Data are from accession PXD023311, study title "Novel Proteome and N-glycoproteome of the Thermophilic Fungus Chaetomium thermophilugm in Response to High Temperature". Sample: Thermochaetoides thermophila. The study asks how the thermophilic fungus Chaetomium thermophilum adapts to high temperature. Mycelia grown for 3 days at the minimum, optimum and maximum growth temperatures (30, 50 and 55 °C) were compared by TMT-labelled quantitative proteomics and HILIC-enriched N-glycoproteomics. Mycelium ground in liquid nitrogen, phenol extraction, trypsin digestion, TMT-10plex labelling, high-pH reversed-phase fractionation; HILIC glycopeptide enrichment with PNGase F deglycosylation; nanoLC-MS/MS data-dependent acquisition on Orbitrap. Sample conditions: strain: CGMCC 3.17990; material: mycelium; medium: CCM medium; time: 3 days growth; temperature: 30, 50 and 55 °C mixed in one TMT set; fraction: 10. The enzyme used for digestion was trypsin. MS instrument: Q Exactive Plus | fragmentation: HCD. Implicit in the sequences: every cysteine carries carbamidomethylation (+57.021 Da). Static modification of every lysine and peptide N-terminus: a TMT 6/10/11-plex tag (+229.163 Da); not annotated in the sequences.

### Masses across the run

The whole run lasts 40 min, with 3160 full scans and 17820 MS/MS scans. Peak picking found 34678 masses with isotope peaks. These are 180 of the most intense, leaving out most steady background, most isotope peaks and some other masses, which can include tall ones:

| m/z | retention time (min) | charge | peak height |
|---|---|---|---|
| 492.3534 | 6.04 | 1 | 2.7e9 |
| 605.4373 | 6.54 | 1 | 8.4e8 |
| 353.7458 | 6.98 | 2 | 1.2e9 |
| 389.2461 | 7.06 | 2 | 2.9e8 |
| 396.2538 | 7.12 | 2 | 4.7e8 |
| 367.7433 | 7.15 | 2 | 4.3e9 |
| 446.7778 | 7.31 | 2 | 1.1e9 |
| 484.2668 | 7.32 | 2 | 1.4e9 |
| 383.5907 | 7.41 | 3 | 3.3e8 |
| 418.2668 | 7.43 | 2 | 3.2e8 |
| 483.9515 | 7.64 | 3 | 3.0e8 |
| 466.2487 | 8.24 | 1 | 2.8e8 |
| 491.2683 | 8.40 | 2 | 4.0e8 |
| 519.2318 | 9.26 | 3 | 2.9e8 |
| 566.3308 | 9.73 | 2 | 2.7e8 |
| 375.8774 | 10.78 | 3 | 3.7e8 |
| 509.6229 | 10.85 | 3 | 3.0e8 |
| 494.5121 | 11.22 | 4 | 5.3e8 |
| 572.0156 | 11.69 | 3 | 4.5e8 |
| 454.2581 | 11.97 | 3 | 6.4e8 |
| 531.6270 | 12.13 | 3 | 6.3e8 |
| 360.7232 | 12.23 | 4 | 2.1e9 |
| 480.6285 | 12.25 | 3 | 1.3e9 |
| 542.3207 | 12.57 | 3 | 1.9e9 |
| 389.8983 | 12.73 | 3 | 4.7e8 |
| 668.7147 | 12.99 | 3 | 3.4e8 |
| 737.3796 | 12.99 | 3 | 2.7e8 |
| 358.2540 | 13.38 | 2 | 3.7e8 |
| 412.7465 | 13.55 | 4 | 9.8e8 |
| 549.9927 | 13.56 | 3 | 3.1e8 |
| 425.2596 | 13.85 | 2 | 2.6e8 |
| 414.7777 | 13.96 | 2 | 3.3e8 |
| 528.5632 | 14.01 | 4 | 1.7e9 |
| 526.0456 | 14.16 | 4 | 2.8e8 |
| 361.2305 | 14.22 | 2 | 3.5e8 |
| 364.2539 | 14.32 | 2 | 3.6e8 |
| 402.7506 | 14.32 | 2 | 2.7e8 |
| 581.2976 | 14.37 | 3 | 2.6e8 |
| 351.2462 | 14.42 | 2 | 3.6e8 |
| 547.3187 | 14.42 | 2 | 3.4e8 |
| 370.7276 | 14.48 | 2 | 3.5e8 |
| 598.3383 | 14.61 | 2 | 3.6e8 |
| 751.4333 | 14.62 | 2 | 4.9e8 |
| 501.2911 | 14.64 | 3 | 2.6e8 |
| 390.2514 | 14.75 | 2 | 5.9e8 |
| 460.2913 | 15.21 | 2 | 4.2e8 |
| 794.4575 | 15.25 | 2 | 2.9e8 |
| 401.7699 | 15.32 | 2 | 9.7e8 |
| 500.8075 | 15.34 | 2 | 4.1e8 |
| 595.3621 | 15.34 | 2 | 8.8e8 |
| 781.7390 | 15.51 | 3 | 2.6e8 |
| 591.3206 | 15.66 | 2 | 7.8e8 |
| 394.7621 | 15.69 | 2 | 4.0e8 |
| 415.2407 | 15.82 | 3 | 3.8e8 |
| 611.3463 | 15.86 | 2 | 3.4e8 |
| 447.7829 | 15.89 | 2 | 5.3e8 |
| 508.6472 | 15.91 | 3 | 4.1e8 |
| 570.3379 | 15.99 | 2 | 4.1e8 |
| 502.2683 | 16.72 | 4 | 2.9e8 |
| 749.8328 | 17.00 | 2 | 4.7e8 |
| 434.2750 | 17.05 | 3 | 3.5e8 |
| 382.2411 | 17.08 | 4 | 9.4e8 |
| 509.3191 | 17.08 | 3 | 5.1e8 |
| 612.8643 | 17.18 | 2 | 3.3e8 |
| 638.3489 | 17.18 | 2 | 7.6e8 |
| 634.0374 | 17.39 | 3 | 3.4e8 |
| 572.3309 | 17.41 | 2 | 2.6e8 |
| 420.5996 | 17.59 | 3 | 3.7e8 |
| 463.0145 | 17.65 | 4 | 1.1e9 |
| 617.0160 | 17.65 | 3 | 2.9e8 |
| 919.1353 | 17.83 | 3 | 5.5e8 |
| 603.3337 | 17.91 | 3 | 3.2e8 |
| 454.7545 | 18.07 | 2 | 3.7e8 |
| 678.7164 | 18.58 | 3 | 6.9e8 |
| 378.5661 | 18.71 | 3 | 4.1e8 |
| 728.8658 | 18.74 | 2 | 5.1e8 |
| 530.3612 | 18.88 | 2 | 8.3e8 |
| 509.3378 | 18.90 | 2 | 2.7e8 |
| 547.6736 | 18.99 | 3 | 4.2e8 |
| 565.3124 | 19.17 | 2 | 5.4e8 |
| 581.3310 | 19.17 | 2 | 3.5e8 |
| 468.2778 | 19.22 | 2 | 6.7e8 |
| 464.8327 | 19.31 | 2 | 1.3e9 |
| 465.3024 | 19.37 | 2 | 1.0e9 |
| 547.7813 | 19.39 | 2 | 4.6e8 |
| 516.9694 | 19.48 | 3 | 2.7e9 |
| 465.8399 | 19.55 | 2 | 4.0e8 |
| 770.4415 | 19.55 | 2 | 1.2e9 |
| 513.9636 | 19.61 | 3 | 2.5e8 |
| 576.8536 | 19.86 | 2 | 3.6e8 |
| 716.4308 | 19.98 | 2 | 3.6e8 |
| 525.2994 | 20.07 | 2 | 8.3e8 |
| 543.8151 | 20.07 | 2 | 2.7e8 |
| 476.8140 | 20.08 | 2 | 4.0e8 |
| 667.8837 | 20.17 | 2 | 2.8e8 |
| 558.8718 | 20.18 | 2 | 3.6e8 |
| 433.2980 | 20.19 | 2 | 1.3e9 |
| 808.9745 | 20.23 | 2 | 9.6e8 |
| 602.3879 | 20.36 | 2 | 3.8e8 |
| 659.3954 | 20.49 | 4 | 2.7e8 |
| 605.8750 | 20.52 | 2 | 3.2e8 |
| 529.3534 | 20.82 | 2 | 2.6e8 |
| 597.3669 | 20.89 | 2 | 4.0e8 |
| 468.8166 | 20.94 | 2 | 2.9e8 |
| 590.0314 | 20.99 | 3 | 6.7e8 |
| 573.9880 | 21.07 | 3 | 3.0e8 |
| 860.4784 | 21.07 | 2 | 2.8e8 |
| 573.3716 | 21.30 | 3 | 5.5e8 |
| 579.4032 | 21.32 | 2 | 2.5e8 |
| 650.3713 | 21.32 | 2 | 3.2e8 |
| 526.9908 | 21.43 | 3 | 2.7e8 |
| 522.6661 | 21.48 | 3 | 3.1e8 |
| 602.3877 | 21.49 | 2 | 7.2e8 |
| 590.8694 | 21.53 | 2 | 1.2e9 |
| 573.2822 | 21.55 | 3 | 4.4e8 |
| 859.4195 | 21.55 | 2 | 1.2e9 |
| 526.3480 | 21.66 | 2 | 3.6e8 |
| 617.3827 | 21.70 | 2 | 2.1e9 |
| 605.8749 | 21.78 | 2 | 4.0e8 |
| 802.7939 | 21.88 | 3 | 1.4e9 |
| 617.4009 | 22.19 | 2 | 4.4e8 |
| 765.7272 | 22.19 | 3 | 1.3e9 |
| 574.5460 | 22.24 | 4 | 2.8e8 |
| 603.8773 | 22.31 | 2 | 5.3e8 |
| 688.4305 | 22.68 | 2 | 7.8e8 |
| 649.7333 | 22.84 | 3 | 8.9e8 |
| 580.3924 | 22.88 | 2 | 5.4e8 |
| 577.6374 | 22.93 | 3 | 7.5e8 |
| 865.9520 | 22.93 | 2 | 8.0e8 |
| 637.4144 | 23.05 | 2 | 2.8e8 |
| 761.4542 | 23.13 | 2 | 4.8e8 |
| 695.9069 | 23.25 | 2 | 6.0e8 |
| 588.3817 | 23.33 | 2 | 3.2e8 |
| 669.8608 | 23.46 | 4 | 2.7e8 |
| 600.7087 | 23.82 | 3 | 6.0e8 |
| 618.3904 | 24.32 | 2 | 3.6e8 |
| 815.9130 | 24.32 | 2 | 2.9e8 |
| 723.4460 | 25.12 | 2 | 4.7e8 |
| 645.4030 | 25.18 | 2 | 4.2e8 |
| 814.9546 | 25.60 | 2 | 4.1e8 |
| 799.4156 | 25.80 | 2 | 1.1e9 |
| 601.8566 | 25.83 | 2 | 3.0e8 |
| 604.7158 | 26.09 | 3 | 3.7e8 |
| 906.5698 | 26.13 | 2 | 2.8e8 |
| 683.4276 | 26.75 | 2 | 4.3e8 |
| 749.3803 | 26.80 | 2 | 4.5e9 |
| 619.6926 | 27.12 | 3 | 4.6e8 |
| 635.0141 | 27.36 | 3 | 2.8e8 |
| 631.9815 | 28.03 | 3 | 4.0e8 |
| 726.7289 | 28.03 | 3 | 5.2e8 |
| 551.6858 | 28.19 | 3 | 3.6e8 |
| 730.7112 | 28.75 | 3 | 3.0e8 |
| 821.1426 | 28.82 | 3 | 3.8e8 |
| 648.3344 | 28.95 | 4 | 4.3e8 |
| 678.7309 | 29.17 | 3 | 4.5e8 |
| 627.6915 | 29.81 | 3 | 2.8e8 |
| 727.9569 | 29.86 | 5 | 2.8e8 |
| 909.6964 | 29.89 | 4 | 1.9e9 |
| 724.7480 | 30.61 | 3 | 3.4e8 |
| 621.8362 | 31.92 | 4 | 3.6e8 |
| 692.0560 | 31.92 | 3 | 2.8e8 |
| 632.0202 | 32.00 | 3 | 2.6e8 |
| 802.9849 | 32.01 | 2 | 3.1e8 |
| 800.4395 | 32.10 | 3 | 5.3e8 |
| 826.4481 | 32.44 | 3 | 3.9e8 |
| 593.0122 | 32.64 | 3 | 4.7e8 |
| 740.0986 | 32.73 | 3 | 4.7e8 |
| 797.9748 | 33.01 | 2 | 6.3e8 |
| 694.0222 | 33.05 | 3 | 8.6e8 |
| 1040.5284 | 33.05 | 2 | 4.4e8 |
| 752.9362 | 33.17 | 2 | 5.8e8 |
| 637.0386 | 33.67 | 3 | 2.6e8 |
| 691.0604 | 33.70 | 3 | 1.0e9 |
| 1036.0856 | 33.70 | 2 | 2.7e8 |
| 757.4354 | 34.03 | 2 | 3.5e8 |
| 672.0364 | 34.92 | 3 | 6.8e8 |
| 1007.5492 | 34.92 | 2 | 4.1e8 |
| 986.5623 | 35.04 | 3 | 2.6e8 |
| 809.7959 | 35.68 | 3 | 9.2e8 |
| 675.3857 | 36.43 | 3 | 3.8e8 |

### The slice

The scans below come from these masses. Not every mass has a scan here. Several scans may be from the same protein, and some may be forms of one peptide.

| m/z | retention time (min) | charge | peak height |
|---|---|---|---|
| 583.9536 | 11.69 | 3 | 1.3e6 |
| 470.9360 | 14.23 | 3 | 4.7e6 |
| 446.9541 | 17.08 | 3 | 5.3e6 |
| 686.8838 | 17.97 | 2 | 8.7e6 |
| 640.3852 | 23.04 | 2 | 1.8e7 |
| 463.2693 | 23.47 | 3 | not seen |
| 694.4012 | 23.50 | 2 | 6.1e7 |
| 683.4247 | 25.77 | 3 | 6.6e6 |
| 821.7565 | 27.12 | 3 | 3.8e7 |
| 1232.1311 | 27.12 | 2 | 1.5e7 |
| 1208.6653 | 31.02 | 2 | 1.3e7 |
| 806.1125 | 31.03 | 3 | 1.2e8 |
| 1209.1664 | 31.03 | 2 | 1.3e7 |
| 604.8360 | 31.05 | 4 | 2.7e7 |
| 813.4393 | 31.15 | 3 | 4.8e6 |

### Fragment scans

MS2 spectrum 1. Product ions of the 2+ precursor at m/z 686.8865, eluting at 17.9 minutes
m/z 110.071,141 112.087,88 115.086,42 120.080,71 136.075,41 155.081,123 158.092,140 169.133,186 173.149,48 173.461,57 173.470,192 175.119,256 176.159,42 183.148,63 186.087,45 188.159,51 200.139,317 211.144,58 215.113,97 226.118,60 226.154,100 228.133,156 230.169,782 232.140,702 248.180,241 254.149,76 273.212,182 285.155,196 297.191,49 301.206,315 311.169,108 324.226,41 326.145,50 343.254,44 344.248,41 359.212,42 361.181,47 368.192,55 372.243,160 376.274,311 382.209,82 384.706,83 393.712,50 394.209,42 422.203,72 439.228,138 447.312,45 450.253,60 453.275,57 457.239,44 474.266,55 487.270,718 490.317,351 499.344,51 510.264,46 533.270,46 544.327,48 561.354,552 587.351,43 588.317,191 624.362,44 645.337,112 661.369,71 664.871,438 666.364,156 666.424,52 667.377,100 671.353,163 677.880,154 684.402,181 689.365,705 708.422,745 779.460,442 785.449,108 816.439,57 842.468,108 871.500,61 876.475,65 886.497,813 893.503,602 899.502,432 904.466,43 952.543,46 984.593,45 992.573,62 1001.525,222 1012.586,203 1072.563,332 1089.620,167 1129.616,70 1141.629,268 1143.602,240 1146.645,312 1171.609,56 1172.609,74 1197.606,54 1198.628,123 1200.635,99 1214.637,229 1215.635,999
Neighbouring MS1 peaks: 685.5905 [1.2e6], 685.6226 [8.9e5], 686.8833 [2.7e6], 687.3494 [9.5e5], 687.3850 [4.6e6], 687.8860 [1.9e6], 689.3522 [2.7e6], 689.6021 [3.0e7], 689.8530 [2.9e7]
Identified fragments: y1 175.119 | y2 232.140 | y3 361.181 | y4 474.266 | y5 587.351 | y6 684.402 | y7 785.449 | y8 886.497 | y9 1001.525 | y10 1072.563 | b1 301.206 | b2 372.243 | b3 487.270 | b4 588.317 | b5 689.365 | b7 899.502 | b8 1012.586 | b9 1141.629 | y1-NH3 158.092 | y2-NH3 215.113 | y4-NH3 457.239 | y6-NH3 667.377 | b5-H2O 671.353 | a1 273.212 | a2 344.248 | a5 661.369 | a8 984.593 | precursor-H2O^2 677.880 | int(PLL) 324.226 | Imm-R-NH3 112.087 | cleaved tag 230.169
Sequence: AADTTPLLEGR
Match confidence: 99%

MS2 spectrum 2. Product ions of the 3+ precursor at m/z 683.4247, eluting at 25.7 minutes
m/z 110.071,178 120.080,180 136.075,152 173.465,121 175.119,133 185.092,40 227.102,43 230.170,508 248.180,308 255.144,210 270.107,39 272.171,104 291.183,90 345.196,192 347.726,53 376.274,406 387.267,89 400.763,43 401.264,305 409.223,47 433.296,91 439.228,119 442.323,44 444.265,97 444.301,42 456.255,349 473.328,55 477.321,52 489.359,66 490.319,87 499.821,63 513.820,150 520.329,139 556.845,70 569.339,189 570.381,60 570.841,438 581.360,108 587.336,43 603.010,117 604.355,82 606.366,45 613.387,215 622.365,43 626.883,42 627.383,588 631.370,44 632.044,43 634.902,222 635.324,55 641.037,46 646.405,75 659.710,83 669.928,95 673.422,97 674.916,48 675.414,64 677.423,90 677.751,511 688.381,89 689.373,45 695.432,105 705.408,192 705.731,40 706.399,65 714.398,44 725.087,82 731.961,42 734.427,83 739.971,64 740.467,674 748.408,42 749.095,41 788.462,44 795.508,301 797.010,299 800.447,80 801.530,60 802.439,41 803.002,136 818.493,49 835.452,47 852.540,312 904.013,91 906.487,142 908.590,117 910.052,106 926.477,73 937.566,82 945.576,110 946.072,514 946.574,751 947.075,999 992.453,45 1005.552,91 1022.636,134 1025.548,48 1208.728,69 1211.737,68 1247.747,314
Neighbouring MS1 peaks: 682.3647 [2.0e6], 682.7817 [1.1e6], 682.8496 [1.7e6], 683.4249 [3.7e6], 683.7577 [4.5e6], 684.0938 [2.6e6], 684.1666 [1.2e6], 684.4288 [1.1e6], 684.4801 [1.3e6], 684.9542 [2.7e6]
Identified fragments: y1 175.119 | y2 272.171 | y4 456.255 | y5 569.339 | y7 795.508 | y8 908.590 | y9 1022.636 | y11 1247.747 | y12^2 803.002 | y13^2 852.540 | b1 345.196 | b2 444.265 | b3^2 401.264 | b5^2 513.820 | b6^2 570.841 | b7^2 627.383 | b9^2 740.467 | b10^2 797.010 | y2-NH3 255.144 | y4-NH3 439.228 | b8-H2O^2 674.916 | b8-NH3^2 675.414 | precursor-H2O^3 677.423 | precursor-NH3^3 677.751 | int(PS) 185.092 | cleaved tag 230.170
Sequence: DVKPQNLLLLPSPR
Match confidence: 99%

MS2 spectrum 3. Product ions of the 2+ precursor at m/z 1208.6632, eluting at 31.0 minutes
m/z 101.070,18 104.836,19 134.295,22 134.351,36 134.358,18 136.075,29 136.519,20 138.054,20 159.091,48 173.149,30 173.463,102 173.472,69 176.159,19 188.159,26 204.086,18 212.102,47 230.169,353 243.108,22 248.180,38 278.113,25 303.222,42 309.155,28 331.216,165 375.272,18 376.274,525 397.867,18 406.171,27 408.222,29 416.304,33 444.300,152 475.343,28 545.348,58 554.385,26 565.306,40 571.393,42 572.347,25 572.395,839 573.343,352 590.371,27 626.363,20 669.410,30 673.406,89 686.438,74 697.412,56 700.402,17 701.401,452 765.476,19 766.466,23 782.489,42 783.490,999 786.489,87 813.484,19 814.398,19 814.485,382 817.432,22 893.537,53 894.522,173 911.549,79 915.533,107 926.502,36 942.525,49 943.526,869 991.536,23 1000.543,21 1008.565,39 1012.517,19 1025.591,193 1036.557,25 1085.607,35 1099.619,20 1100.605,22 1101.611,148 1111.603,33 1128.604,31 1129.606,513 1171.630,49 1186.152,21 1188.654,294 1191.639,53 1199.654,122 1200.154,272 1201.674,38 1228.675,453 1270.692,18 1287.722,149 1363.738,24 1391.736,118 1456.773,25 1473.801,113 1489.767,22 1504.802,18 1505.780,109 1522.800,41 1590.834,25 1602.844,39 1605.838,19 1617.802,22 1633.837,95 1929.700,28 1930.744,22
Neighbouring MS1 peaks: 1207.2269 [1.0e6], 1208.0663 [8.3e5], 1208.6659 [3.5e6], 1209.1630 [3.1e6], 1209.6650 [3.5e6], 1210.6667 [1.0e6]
Identified fragments: y1 376.274 | y2 475.343 | y3 572.395 | y4 686.438 | y5 783.490 | y6 911.549 | y7 1025.591 | y8 1188.654 | y9 1287.722 | y10 1473.801 | y11 1602.844 | b1 331.216 | b2 444.300 | b3 573.343 | b4 701.401 | b5 814.485 | b6 943.526 | b7 1129.606 | b8 1228.675 | b9 1391.736 | b10 1505.780 | b11 1633.837 | y3-H2O 554.385 | y4-NH3 669.410 | y5-NH3 766.466 | y6-NH3 894.522 | y7-NH3 1008.565 | y8-NH3 1171.630 | y9-NH3 1270.692 | y10-NH3 1456.773 | b6-NH3 926.502 | b7-H2O 1111.603 | a1 303.222 | a2 416.304 | a3 545.348 | a4 673.406 | a5 786.489 | a6 915.533 | a7 1101.611 | a9 1363.738 | a11 1605.838 | precursor-H2O^2 1199.654 | precursor-NH3^2 1200.154 | int(PN) 212.102 | int(NQ) 243.108 | int(YN) 278.113 | int(PNP) 309.155 | int(YNQ) 406.171 | int(PNPV) 408.222 | Imm-Q 101.070 | Imm-Y 136.075 | Imm-W 159.091 | cleaved tag 230.169
Sequence: TLEQLEWVYNQPNPVK
Match confidence: 99%

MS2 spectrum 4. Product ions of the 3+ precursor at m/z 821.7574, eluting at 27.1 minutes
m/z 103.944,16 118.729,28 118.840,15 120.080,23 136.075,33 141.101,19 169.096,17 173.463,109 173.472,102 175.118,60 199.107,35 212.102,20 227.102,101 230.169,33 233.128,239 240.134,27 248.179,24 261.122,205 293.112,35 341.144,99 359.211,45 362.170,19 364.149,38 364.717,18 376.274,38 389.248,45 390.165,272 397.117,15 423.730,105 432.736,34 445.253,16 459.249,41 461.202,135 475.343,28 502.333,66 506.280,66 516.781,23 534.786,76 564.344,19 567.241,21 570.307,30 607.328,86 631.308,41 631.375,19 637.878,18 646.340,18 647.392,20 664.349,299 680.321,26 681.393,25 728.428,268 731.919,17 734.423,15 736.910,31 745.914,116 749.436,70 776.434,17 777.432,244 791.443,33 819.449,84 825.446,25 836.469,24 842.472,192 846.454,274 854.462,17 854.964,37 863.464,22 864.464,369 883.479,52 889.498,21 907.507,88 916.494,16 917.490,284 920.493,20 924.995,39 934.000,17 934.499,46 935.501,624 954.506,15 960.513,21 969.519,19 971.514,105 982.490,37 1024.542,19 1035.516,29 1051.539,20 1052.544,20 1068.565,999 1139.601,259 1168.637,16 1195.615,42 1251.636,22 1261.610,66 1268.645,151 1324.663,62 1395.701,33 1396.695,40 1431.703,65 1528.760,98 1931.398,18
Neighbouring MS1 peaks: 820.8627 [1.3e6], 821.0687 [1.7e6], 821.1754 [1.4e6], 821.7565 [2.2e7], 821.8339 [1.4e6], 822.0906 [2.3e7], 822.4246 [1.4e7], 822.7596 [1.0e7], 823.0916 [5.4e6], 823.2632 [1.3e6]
Identified fragments: y1 175.118 | y3 389.248 | y4 502.333 | y5 631.375 | y6 728.428 | y6^2 364.717 | y7 842.472 | y8 971.514 | y9 1068.565 | y9^2 534.786 | y10 1139.601 | y10^2 570.307 | y11 1268.645 | y12 1431.703 | y13 1528.760 | b1 359.211 | b2 506.280 | b3 607.328 | b4 664.349 | b5 777.432 | b6 864.464 | b7 935.501 | b9 1195.615 | b10 1324.663 | b11 1395.701 | y7-NH3 825.446 | y9-NH3 1051.539 | b4-H2O 646.340 | b6-H2O 846.454 | b7-H2O 917.490 | a5 749.436 | a6 836.469 | a7 907.507 | int(AP-CO) 141.101 | int(AP) 169.096 | int(PE-CO) 199.107 | int(NP) 212.102 | int(PE) 227.102 | int(PY-CO) 233.128 | int(PY) 261.122 | int(YE) 293.112 | int(PEN) 341.144 | int(YEA) 364.149 | int(PYE) 390.165 | int(APYE) 461.202 | int(PENPE) 567.241 | int(PENPEI) 680.321 | Imm-F 120.080 | Imm-Y 136.075 | cleaved tag 230.169 | y9-NH3 M+1 1052.544 | b11 M+1 1396.695
Sequence: EFTGISAPYEAPENPEITIR
Match confidence: 99%

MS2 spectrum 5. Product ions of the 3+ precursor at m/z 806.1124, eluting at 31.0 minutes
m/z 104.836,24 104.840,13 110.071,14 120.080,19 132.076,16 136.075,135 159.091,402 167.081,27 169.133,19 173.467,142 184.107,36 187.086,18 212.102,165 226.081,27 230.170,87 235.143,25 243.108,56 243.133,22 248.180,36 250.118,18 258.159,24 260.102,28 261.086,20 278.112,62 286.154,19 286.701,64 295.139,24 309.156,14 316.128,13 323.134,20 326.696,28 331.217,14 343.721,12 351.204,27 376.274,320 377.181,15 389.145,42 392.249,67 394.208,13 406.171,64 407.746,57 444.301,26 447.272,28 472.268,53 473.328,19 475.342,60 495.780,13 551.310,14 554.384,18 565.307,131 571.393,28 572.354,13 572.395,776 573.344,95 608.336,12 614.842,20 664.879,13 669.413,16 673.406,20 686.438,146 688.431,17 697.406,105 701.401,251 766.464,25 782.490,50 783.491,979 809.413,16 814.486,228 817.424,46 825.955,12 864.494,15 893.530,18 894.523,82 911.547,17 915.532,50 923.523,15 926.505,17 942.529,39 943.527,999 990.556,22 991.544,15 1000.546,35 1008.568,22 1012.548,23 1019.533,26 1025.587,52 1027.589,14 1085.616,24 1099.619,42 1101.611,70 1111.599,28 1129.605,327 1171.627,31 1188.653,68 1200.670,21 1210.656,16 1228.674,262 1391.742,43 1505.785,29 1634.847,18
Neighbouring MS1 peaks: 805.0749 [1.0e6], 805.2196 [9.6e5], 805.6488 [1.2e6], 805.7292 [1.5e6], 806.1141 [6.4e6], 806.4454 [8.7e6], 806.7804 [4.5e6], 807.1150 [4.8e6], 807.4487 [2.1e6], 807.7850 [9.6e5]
The same neutral mass as scan 3, at another charge and at about the same time. Shared peaks include scan 3's y1, y2, y3, y4, y5, y6, y7 and y8.
Identified fragments: y1 376.274 | y2 475.342 | y3 572.395 | y3^2 286.701 | y4 686.438 | y4^2 343.721 | y5 783.491 | y5^2 392.249 | y6 911.547 | y7 1025.587 | y8 1188.653 | b1 331.217 | b2 444.301 | b3 573.344 | b4 701.401 | b5 814.486 | b6 943.527 | b7 1129.605 | b8 1228.674 | b9 1391.742 | b10 1505.785 | y3-H2O 554.384 | y4-NH3 669.413 | y5-NH3 766.464 | y6-NH3 894.523 | y7-NH3 1008.568 | y8-NH3 1171.627 | b6-NH3 926.505 | b7-H2O 1111.599 | b8-H2O 1210.656 | a4 673.406 | a6 915.532 | a7 1101.611 | int(PN-CO) 184.107 | int(PN) 212.102 | int(NQ) 243.108 | int(LE) 243.133 | int(YN-CO) 250.118 | int(WV-CO) 258.159 | int(YN) 278.112 | int(WV) 286.154 | int(PNP) 309.156 | int(EW) 316.128 | int(VYN) 377.181 | int(YNQ) 406.171 | Imm-Y 136.075 | Imm-W 159.091 | cleaved tag 230.170
Sequence: TLEQLEWVYNQPNPVK
Match confidence: 99%

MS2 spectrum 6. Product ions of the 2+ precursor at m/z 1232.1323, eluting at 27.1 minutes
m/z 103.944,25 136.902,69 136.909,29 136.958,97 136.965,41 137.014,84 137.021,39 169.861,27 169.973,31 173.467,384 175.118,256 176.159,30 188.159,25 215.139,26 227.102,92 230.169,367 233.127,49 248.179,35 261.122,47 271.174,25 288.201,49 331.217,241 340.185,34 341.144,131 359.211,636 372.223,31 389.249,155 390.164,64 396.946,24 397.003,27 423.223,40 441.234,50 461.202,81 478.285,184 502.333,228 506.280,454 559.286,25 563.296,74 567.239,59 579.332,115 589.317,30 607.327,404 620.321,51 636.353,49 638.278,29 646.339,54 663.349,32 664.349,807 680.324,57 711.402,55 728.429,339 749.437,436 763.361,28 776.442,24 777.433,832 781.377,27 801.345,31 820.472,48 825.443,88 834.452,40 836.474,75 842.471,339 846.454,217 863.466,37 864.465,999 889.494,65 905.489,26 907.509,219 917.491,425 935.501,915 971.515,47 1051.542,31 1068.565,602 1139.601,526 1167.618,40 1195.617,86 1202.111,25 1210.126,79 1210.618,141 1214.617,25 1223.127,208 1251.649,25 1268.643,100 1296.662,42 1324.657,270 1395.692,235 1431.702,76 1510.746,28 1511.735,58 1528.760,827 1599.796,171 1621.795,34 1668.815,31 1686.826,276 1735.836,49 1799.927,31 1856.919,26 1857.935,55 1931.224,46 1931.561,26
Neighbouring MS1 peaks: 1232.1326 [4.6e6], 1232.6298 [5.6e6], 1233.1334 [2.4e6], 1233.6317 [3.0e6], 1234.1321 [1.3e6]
The same neutral mass as scan 4, in a different charge state and at about the same time. The peaks in common include scan 4's y6, y7, y8, y9, y10, y11, y12 and y13.
Identified fragments: y1 175.118 | y2 288.201 | y3 389.249 | y4 502.333 | y6 728.429 | y7 842.471 | y8 971.515 | y9 1068.565 | y10 1139.601 | y11 1268.643 | y12 1431.702 | y13 1528.760 | y14 1599.796 | y15 1686.826 | y16 1799.927 | y17 1856.919 | b1 359.211 | b2 506.280 | b3 607.327 | b4 664.349 | b5 777.433 | b6 864.465 | b7 935.501 | b9 1195.617 | b10 1324.657 | b11 1395.692 | b13 1621.795 | b14 1735.836 | y2-NH3 271.174 | y3-NH3 372.223 | y6-NH3 711.402 | y7-NH3 825.443 | y9-NH3 1051.542 | y13-H2O 1510.746 | y13-NH3 1511.735 | y15-H2O 1668.815 | b3-H2O 589.317 | b4-H2O 646.339 | b6-H2O 846.454 | b7-H2O 917.491 | a1 331.217 | a2 478.285 | a3 579.332 | a4 636.353 | a5 749.437 | a6 836.474 | a7 907.509 | a9 1167.618 | a10 1296.662 | precursor-H2O^2 1223.127 | int(IT) 215.139 | int(PE) 227.102 | int(PY-CO) 233.127 | int(PY) 261.122 | int(PEI) 340.185 | int(PEN) 341.144 | int(PYE) 390.164 | int(PEIT) 441.234 | int(APYE) 461.202 | int(PENPE) 567.239 | int(PENPEI) 680.324 | cleaved tag 230.169 | y17 M+1 1857.935
Sequence: EFTGISAPYEAPENPEITIR
Match confidence: 99%

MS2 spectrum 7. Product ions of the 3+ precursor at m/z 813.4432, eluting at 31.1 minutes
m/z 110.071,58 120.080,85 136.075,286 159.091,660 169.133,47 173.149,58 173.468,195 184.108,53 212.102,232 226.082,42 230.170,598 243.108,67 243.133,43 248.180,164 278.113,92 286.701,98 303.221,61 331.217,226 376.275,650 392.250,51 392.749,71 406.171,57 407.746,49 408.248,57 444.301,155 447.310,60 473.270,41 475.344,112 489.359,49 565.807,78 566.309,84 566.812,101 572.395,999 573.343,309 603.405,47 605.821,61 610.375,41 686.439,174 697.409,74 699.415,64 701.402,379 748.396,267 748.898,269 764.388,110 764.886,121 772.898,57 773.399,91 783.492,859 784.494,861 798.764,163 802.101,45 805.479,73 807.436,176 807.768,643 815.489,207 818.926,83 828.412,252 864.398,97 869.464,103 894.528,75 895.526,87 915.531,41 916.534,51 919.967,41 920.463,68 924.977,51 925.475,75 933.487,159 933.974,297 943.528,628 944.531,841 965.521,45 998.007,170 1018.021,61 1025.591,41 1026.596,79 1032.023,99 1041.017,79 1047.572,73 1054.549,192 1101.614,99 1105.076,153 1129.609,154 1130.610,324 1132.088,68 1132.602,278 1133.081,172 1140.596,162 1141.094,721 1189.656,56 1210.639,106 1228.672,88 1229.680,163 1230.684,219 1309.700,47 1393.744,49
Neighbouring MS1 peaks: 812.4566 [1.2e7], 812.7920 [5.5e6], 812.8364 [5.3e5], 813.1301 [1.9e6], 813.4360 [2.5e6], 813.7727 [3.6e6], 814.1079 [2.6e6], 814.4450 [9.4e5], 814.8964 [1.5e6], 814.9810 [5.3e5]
Identified fragments: none
Sequence: no peptide assigned

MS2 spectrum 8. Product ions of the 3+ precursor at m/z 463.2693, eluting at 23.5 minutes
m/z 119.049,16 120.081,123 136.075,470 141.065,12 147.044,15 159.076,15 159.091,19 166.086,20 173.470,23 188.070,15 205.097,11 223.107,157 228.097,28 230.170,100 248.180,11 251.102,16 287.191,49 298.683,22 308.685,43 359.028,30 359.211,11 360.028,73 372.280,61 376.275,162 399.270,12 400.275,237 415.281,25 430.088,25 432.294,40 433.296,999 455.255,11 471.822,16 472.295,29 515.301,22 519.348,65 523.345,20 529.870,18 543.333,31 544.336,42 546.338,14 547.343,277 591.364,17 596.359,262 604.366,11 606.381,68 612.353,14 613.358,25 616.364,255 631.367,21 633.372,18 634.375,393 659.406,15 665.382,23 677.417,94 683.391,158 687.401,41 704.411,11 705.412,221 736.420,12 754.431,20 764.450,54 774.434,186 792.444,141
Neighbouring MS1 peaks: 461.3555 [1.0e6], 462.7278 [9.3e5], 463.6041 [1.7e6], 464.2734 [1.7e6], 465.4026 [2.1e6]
Identified fragments: y1 376.275 | y2 433.296 | y3 596.359 | y3^2 298.683 | y4 683.391 | y5 754.431 | b1 287.191 | b2 400.275 | b3 547.343 | b4 634.375 | b5 705.412 | b6 792.444 | y4-H2O 665.382 | y5-H2O 736.420 | b4-H2O 616.364 | b5-H2O 687.401 | b6-H2O 774.434 | a2 372.280 | a3 519.348 | a4 606.381 | a5 677.417 | a6 764.450 | int(SA-H2O) 141.065 | int(SA) 159.076 | int(SY-CO) 223.107 | int(SY) 251.102 | Imm-F 120.081 | Imm-Y 136.075 | cleaved tag 230.170
Sequence: GLFSASYGK
Match confidence: 99%

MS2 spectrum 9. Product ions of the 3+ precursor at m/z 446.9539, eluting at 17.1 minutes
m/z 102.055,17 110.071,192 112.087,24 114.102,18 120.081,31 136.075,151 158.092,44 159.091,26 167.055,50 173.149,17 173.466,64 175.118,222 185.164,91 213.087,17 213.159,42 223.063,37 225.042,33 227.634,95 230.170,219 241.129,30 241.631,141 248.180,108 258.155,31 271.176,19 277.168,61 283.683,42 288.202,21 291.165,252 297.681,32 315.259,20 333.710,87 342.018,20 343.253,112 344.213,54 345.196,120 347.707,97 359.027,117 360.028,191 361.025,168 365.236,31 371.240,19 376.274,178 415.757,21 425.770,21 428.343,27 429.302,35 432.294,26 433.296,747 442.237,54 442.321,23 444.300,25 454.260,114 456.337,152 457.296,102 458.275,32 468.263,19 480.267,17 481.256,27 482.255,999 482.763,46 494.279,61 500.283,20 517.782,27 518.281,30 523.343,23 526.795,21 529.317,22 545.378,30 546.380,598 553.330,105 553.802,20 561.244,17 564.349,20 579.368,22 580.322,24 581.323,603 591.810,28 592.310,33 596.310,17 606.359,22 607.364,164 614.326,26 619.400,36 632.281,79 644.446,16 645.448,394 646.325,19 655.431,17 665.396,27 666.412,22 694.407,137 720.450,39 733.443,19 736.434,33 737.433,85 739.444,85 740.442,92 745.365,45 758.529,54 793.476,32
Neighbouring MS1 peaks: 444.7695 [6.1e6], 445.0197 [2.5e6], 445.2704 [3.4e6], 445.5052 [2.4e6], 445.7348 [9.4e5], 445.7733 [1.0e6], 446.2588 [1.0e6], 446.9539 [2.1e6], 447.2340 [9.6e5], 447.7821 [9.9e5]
Identified fragments: y1 376.274 | y2 433.296 | y3 546.380 | y4 645.448 | y5 758.529 | y6^2 429.302 | b1 345.196 | b2 482.255 | b2^2 241.631 | b3 581.323 | b3^2 291.165 | b4 694.407 | b4^2 347.707 | b5 793.476 | a2 454.260 | a3 553.330 | a4 666.412 | int(VI-CO) 185.164 | int(VI) 213.159 | Imm-H 110.071 | cleaved tag 230.170
Sequence: DHVIVLGK
Match confidence: 99%

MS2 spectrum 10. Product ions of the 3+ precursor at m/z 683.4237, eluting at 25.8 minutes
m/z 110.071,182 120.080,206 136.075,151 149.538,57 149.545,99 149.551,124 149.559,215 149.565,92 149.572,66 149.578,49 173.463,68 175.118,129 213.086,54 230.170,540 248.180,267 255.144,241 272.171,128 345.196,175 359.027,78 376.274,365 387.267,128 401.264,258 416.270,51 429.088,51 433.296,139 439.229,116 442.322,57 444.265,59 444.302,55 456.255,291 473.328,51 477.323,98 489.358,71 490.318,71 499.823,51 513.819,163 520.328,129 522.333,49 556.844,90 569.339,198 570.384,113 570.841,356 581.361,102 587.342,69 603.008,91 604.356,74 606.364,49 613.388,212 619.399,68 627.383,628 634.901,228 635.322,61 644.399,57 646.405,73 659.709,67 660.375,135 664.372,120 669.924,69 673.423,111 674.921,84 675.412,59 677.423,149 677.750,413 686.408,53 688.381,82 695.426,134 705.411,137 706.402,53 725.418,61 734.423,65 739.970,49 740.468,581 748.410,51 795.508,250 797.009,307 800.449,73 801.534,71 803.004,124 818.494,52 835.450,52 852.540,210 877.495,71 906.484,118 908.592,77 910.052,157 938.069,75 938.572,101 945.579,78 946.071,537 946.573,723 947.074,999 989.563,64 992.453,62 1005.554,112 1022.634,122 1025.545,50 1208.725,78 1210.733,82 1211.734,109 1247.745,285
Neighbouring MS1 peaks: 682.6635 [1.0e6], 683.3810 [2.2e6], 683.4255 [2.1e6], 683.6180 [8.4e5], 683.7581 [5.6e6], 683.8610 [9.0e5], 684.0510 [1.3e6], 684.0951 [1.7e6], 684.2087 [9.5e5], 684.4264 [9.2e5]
Same precursor as scan 2 and at about the same time. The peaks in common include scan 2's y4, y5, y7, y8, y9, y11, y12^2 and y13^2.
Identified fragments: y1 175.118 | y2 272.171 | y4 456.255 | y5 569.339 | y7 795.508 | y8 908.592 | y9 1022.634 | y11 1247.745 | y12^2 803.004 | y13^2 852.540 | b1 345.196 | b2 444.265 | b3^2 401.264 | b5^2 513.819 | b6^2 570.841 | b7^2 627.383 | b9^2 740.468 | b10^2 797.009 | y2-NH3 255.144 | y4-NH3 439.229 | b8-H2O^2 674.921 | b8-NH3^2 675.412 | a2 416.270 | precursor-H2O^3 677.423 | precursor-NH3^3 677.750 | cleaved tag 230.170
Sequence: DVKPQNLLLLPSPR
Match confidence: 99%

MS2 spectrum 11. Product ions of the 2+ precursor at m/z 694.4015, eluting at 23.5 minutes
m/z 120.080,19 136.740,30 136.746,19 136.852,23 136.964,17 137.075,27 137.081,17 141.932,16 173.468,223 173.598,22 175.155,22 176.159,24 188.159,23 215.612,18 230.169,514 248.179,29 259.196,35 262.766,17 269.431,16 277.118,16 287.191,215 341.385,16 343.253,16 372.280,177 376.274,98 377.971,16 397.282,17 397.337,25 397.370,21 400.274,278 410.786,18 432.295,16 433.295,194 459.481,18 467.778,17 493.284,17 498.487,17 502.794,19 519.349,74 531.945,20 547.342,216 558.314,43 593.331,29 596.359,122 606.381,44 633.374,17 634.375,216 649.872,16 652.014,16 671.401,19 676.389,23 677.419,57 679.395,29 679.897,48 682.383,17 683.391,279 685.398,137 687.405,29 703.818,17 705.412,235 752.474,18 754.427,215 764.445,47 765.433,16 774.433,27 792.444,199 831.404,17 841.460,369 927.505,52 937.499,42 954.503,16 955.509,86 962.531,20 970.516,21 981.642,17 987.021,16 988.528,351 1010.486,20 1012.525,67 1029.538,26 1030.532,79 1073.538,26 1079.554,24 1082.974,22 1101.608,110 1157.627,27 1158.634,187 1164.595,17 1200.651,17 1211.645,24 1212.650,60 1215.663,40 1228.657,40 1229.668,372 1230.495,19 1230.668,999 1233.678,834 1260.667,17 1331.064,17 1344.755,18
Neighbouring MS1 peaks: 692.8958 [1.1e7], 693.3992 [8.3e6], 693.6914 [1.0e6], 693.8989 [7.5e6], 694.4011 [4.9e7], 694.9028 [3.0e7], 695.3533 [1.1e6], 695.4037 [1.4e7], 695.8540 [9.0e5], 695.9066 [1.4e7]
The same neutral mass as scan 8, at another charge and at about the same time. The peaks in common include scan 8's b4, b5, b6, y1, y2, y3, y4 and y5.
Identified fragments: y1 376.274 | y2 433.295 | y3 596.359 | y4 683.391 | y5 754.427 | y6 841.460 | y7 988.528 | y8 1101.608 | b1 287.191 | b2 400.274 | b3 547.342 | b4 634.375 | b5 705.412 | b6 792.444 | b7 955.509 | b8 1012.525 | y7-H2O 970.516 | b5-H2O 687.405 | b6-H2O 774.433 | b7-H2O 937.499 | a1 259.196 | a2 372.280 | a3 519.349 | a4 606.381 | a5 677.419 | a6 764.445 | a7 927.505 | precursor-H2O^2 685.398 | Imm-F 120.080 | cleaved tag 230.169
Sequence: GLFSASYGK
Match confidence: 99%

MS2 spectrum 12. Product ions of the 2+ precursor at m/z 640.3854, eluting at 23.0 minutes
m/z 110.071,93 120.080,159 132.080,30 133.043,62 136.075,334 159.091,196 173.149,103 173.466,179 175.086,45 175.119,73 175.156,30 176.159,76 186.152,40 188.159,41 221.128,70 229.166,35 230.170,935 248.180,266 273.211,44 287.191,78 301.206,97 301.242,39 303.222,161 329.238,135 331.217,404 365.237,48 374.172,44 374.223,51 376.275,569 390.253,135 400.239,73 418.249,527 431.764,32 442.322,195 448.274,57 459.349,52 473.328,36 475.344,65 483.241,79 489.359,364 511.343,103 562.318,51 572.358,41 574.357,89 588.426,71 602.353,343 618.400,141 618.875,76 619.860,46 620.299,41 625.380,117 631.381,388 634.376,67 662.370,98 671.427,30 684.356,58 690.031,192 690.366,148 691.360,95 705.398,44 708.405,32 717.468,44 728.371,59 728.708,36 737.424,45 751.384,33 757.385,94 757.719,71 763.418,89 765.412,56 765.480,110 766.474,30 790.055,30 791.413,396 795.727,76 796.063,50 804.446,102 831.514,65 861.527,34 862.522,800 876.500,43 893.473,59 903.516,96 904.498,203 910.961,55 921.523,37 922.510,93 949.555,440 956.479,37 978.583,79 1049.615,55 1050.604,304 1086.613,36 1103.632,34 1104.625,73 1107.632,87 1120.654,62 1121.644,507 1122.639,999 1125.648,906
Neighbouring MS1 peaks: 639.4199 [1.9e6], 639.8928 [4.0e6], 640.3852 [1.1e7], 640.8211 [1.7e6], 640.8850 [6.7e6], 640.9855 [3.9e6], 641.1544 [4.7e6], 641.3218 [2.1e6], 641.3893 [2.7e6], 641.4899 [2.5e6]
Identified fragments: y1 376.275 | y2 489.359 | y3 618.400 | y5 862.522 | y5^2 431.764 | y6 949.555 | b1 331.217 | b2 418.249 | b4 662.370 | b5 791.413 | b6 904.498 | b2-H2O 400.239 | a1 303.222 | a2 390.253 | a4 634.376 | a5 763.418 | a6 876.500 | precursor-H2O^2 631.381 | int(PFE) 374.172 | Imm-F 120.080 | cleaved tag 230.170
Sequence: TSPFELK
Match confidence: 99%

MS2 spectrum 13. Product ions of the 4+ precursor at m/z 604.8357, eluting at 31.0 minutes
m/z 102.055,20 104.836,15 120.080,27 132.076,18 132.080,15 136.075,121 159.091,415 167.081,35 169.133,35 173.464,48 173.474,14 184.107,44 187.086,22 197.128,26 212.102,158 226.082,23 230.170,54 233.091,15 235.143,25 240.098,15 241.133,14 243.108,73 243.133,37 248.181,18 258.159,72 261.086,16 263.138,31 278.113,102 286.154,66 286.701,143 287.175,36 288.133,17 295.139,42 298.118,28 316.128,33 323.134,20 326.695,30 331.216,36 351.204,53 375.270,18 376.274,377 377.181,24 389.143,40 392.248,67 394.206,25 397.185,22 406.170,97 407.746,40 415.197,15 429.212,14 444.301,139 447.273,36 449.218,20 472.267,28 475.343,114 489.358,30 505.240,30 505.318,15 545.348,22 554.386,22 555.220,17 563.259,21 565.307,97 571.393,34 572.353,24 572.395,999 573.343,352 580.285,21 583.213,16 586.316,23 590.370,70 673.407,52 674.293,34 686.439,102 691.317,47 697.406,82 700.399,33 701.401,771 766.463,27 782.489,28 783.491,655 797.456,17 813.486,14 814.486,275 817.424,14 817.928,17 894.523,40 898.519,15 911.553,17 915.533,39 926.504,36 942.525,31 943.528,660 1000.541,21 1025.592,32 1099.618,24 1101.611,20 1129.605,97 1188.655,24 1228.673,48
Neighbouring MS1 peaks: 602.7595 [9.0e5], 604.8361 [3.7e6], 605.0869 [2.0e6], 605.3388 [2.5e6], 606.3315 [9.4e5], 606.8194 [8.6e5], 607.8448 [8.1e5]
The same neutral mass as scan 5, in a different charge state and at about the same time. Recurring here: scan 5's y3, y3^2, y4, y5, y5^2, y6, y7 and y8.
Identified fragments: y1 376.274 | y2 475.343 | y3 572.395 | y3^2 286.701 | y4 686.439 | y5 783.491 | y5^2 392.248 | y6 911.553 | y7 1025.592 | y8 1188.655 | b1 331.216 | b2 444.301 | b3 573.343 | b4 701.401 | b5 814.486 | b6 943.528 | b7 1129.605 | b8 1228.673 | y3-H2O 554.386 | y5-NH3 766.463 | y6-NH3 894.523 | y8-NH3^2 586.316 | b5-NH3 797.456 | b6-NH3 926.504 | a3 545.348 | a4 673.407 | a6 915.533 | a7 1101.611 | int(PV-CO) 169.133 | int(PN-CO) 184.107 | int(PV) 197.128 | int(PN) 212.102 | int(VY-CO) 235.143 | int(NQ) 243.108 | int(LE) 243.133 | int(WV-CO) 258.159 | int(VY) 263.138 | int(YN) 278.113 | int(WV) 286.154 | int(EW-CO) 288.133 | int(EW-H2O) 298.118 | int(EW) 316.128 | int(VYN) 377.181 | int(EWV-H2O) 397.185 | int(YNQ) 406.170 | int(EWV) 415.197 | int(LEW) 429.212 | int(WVY) 449.218 | int(VYNQ) 505.240 | int(WVYN) 563.259 | Imm-E 102.055 | Imm-Y 136.075 | Imm-W 159.091 | cleaved tag 230.170
Sequence: TLEQLEWVYNQPNPVK
Match confidence: 99%

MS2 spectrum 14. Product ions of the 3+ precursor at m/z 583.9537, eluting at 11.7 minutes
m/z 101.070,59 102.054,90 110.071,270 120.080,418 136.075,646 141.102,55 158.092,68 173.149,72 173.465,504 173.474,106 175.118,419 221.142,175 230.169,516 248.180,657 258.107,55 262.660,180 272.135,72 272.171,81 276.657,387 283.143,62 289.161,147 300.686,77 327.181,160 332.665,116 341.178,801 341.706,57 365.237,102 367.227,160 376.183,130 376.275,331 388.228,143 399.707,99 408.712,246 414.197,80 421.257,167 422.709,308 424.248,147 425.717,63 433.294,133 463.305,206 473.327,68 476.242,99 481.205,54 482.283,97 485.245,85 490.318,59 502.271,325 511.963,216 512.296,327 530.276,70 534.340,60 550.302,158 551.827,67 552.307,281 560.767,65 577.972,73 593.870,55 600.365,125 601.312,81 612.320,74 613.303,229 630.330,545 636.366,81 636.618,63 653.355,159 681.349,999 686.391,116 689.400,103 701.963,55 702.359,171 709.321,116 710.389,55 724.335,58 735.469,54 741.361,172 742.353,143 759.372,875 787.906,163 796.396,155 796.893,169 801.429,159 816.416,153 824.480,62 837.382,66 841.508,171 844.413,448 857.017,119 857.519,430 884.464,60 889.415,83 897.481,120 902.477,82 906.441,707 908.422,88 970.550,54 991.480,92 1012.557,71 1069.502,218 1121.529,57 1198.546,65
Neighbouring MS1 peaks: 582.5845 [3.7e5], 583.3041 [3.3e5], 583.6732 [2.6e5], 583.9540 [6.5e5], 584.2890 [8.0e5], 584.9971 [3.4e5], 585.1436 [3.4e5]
Identified fragments: y1 175.118 | y2 289.161 | y3 388.228 | y4 502.271 | y5 630.330 | y6 759.372 | y7 906.441 | y8 1069.502 | y9 1198.546 | b1 367.227 | b2 424.248 | b3 552.307 | b3^2 276.657 | b4 681.349 | b4^2 341.178 | b5 844.413 | b5^2 422.709 | b6 991.480 | b7^2 560.767 | y1-NH3 158.092 | y2-NH3 272.135 | y4-NH3 485.245 | y5-NH3 613.303 | y6-H2O 741.361 | y7-NH3 889.415 | b4-NH3^2 332.665 | b5-NH3^2 414.197 | a4 653.355 | a5 816.416 | int(QE) 258.107 | Imm-Q 101.070 | Imm-E 102.054 | Imm-H 110.071 | Imm-F 120.080 | Imm-Y 136.075 | cleaved tag 230.169
Sequence: HGQEYFEQNVNR
Match confidence: 99%

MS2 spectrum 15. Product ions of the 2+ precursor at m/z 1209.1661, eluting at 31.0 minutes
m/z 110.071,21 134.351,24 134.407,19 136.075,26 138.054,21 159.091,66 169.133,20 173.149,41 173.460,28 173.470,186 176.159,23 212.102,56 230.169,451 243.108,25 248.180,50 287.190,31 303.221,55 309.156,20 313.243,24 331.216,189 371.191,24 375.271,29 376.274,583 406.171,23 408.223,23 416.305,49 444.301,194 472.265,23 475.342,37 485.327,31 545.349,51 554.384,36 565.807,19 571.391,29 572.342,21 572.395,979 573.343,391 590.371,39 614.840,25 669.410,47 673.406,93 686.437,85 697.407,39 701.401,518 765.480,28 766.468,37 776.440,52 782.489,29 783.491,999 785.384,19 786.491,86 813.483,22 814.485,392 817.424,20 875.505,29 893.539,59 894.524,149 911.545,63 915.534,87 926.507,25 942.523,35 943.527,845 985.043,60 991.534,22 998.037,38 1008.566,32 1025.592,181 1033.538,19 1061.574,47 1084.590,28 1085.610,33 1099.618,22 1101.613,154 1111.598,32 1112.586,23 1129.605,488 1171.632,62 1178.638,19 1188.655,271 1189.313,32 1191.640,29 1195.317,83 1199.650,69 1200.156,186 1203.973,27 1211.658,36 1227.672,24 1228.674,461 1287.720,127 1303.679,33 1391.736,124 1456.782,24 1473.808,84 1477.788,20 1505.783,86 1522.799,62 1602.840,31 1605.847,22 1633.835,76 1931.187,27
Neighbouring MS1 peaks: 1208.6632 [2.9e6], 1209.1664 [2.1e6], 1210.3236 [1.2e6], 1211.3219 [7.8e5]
Identified fragments: y1 376.274 | y2 475.342 | y3 572.395 | y4 686.437 | y5 783.491 | y6 911.545 | y7 1025.592 | y8 1188.655 | y9 1287.720 | y10 1473.808 | y11 1602.840 | b1 331.216 | b2 444.301 | b3 573.343 | b4 701.401 | b5 814.485 | b6 943.527 | b7 1129.605 | b8 1228.674 | b9 1391.736 | b10 1505.783 | b11 1633.835 | y3-H2O 554.384 | y4-NH3 669.410 | y5-NH3 766.468 | y6-NH3 894.524 | y7-NH3 1008.566 | y8-NH3 1171.632 | y10-NH3 1456.782 | b6-NH3 926.507 | b7-H2O 1111.598 | b7-NH3 1112.586 | b8-NH3 1211.658 | a1 303.221 | a2 416.305 | a3 545.349 | a4 673.406 | a5 786.491 | a6 915.534 | a7 1101.613 | a10 1477.788 | a11 1605.847 | precursor-H2O^2 1199.650 | precursor-NH3^2 1200.156 | int(PN) 212.102 | int(NQ) 243.108 | int(PNP) 309.156 | int(LEQ) 371.191 | int(YNQ) 406.171 | int(PNPV) 408.223 | Imm-Y 136.075 | Imm-W 159.091 | cleaved tag 230.169
Sequence: TLEQLEWVYNQPNPVK selected as M+1
Match confidence: 99%

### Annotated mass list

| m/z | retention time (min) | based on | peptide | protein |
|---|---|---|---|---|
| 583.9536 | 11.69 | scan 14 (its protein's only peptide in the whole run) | HGQEYFEQNVNR | Protein YIF1 (G0S1R9) (rests on one peptide) |
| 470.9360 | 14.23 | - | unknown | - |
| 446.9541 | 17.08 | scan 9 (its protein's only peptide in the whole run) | DHVIVLGK | Flavin reductase like domain-containing protein (G0SH13) (rests on one peptide) |
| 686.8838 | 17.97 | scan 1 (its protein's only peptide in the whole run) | AADTTPLLEGR | Mitochondrial ATPase complex subunit ATP10 (G0S0D4) (rests on one peptide) |
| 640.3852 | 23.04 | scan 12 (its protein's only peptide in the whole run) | TSPFELK | Transmembrane 9 superfamily member (G0S7Z3) (rests on one peptide) |
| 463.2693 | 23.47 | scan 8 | GLFSASYGK | Lactose permease-like protein (G0SC27) |
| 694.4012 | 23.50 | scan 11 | GLFSASYGK | Lactose permease-like protein (G0SC27) |
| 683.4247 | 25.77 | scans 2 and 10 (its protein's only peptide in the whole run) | DVKPQNLLLLPSPR | non-specific serine/threonine protein kinase (G0SFI5) (rests on one peptide) |
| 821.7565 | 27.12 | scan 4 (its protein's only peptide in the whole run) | EFTGISAPYEAPENPEITIR | Adenylyl-sulfate kinase (G0SEQ6) (rests on one peptide) |
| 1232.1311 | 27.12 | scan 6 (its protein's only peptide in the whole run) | EFTGISAPYEAPENPEITIR | Adenylyl-sulfate kinase (G0SEQ6) (rests on one peptide) |
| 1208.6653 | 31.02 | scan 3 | TLEQLEWVYNQPNPVK | Lactose permease-like protein (G0SC27) |
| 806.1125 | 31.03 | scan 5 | TLEQLEWVYNQPNPVK | Lactose permease-like protein (G0SC27) |
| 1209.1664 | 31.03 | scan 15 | TLEQLEWVYNQPNPVK selected as M+1 | Lactose permease-like protein (G0SC27) |
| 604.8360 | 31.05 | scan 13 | TLEQLEWVYNQPNPVK | Lactose permease-like protein (G0SC27) |
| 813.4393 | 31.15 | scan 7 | unknown | - |

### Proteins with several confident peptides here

- Scans 3, 5, 8, 11, 13 and 15: 2 peptides of Lactose permease-like protein (CTHT_0055680, G0SC27, Chaetomium thermophilum). These scans cover residues 412-420 and 513-528 of its 550 residues.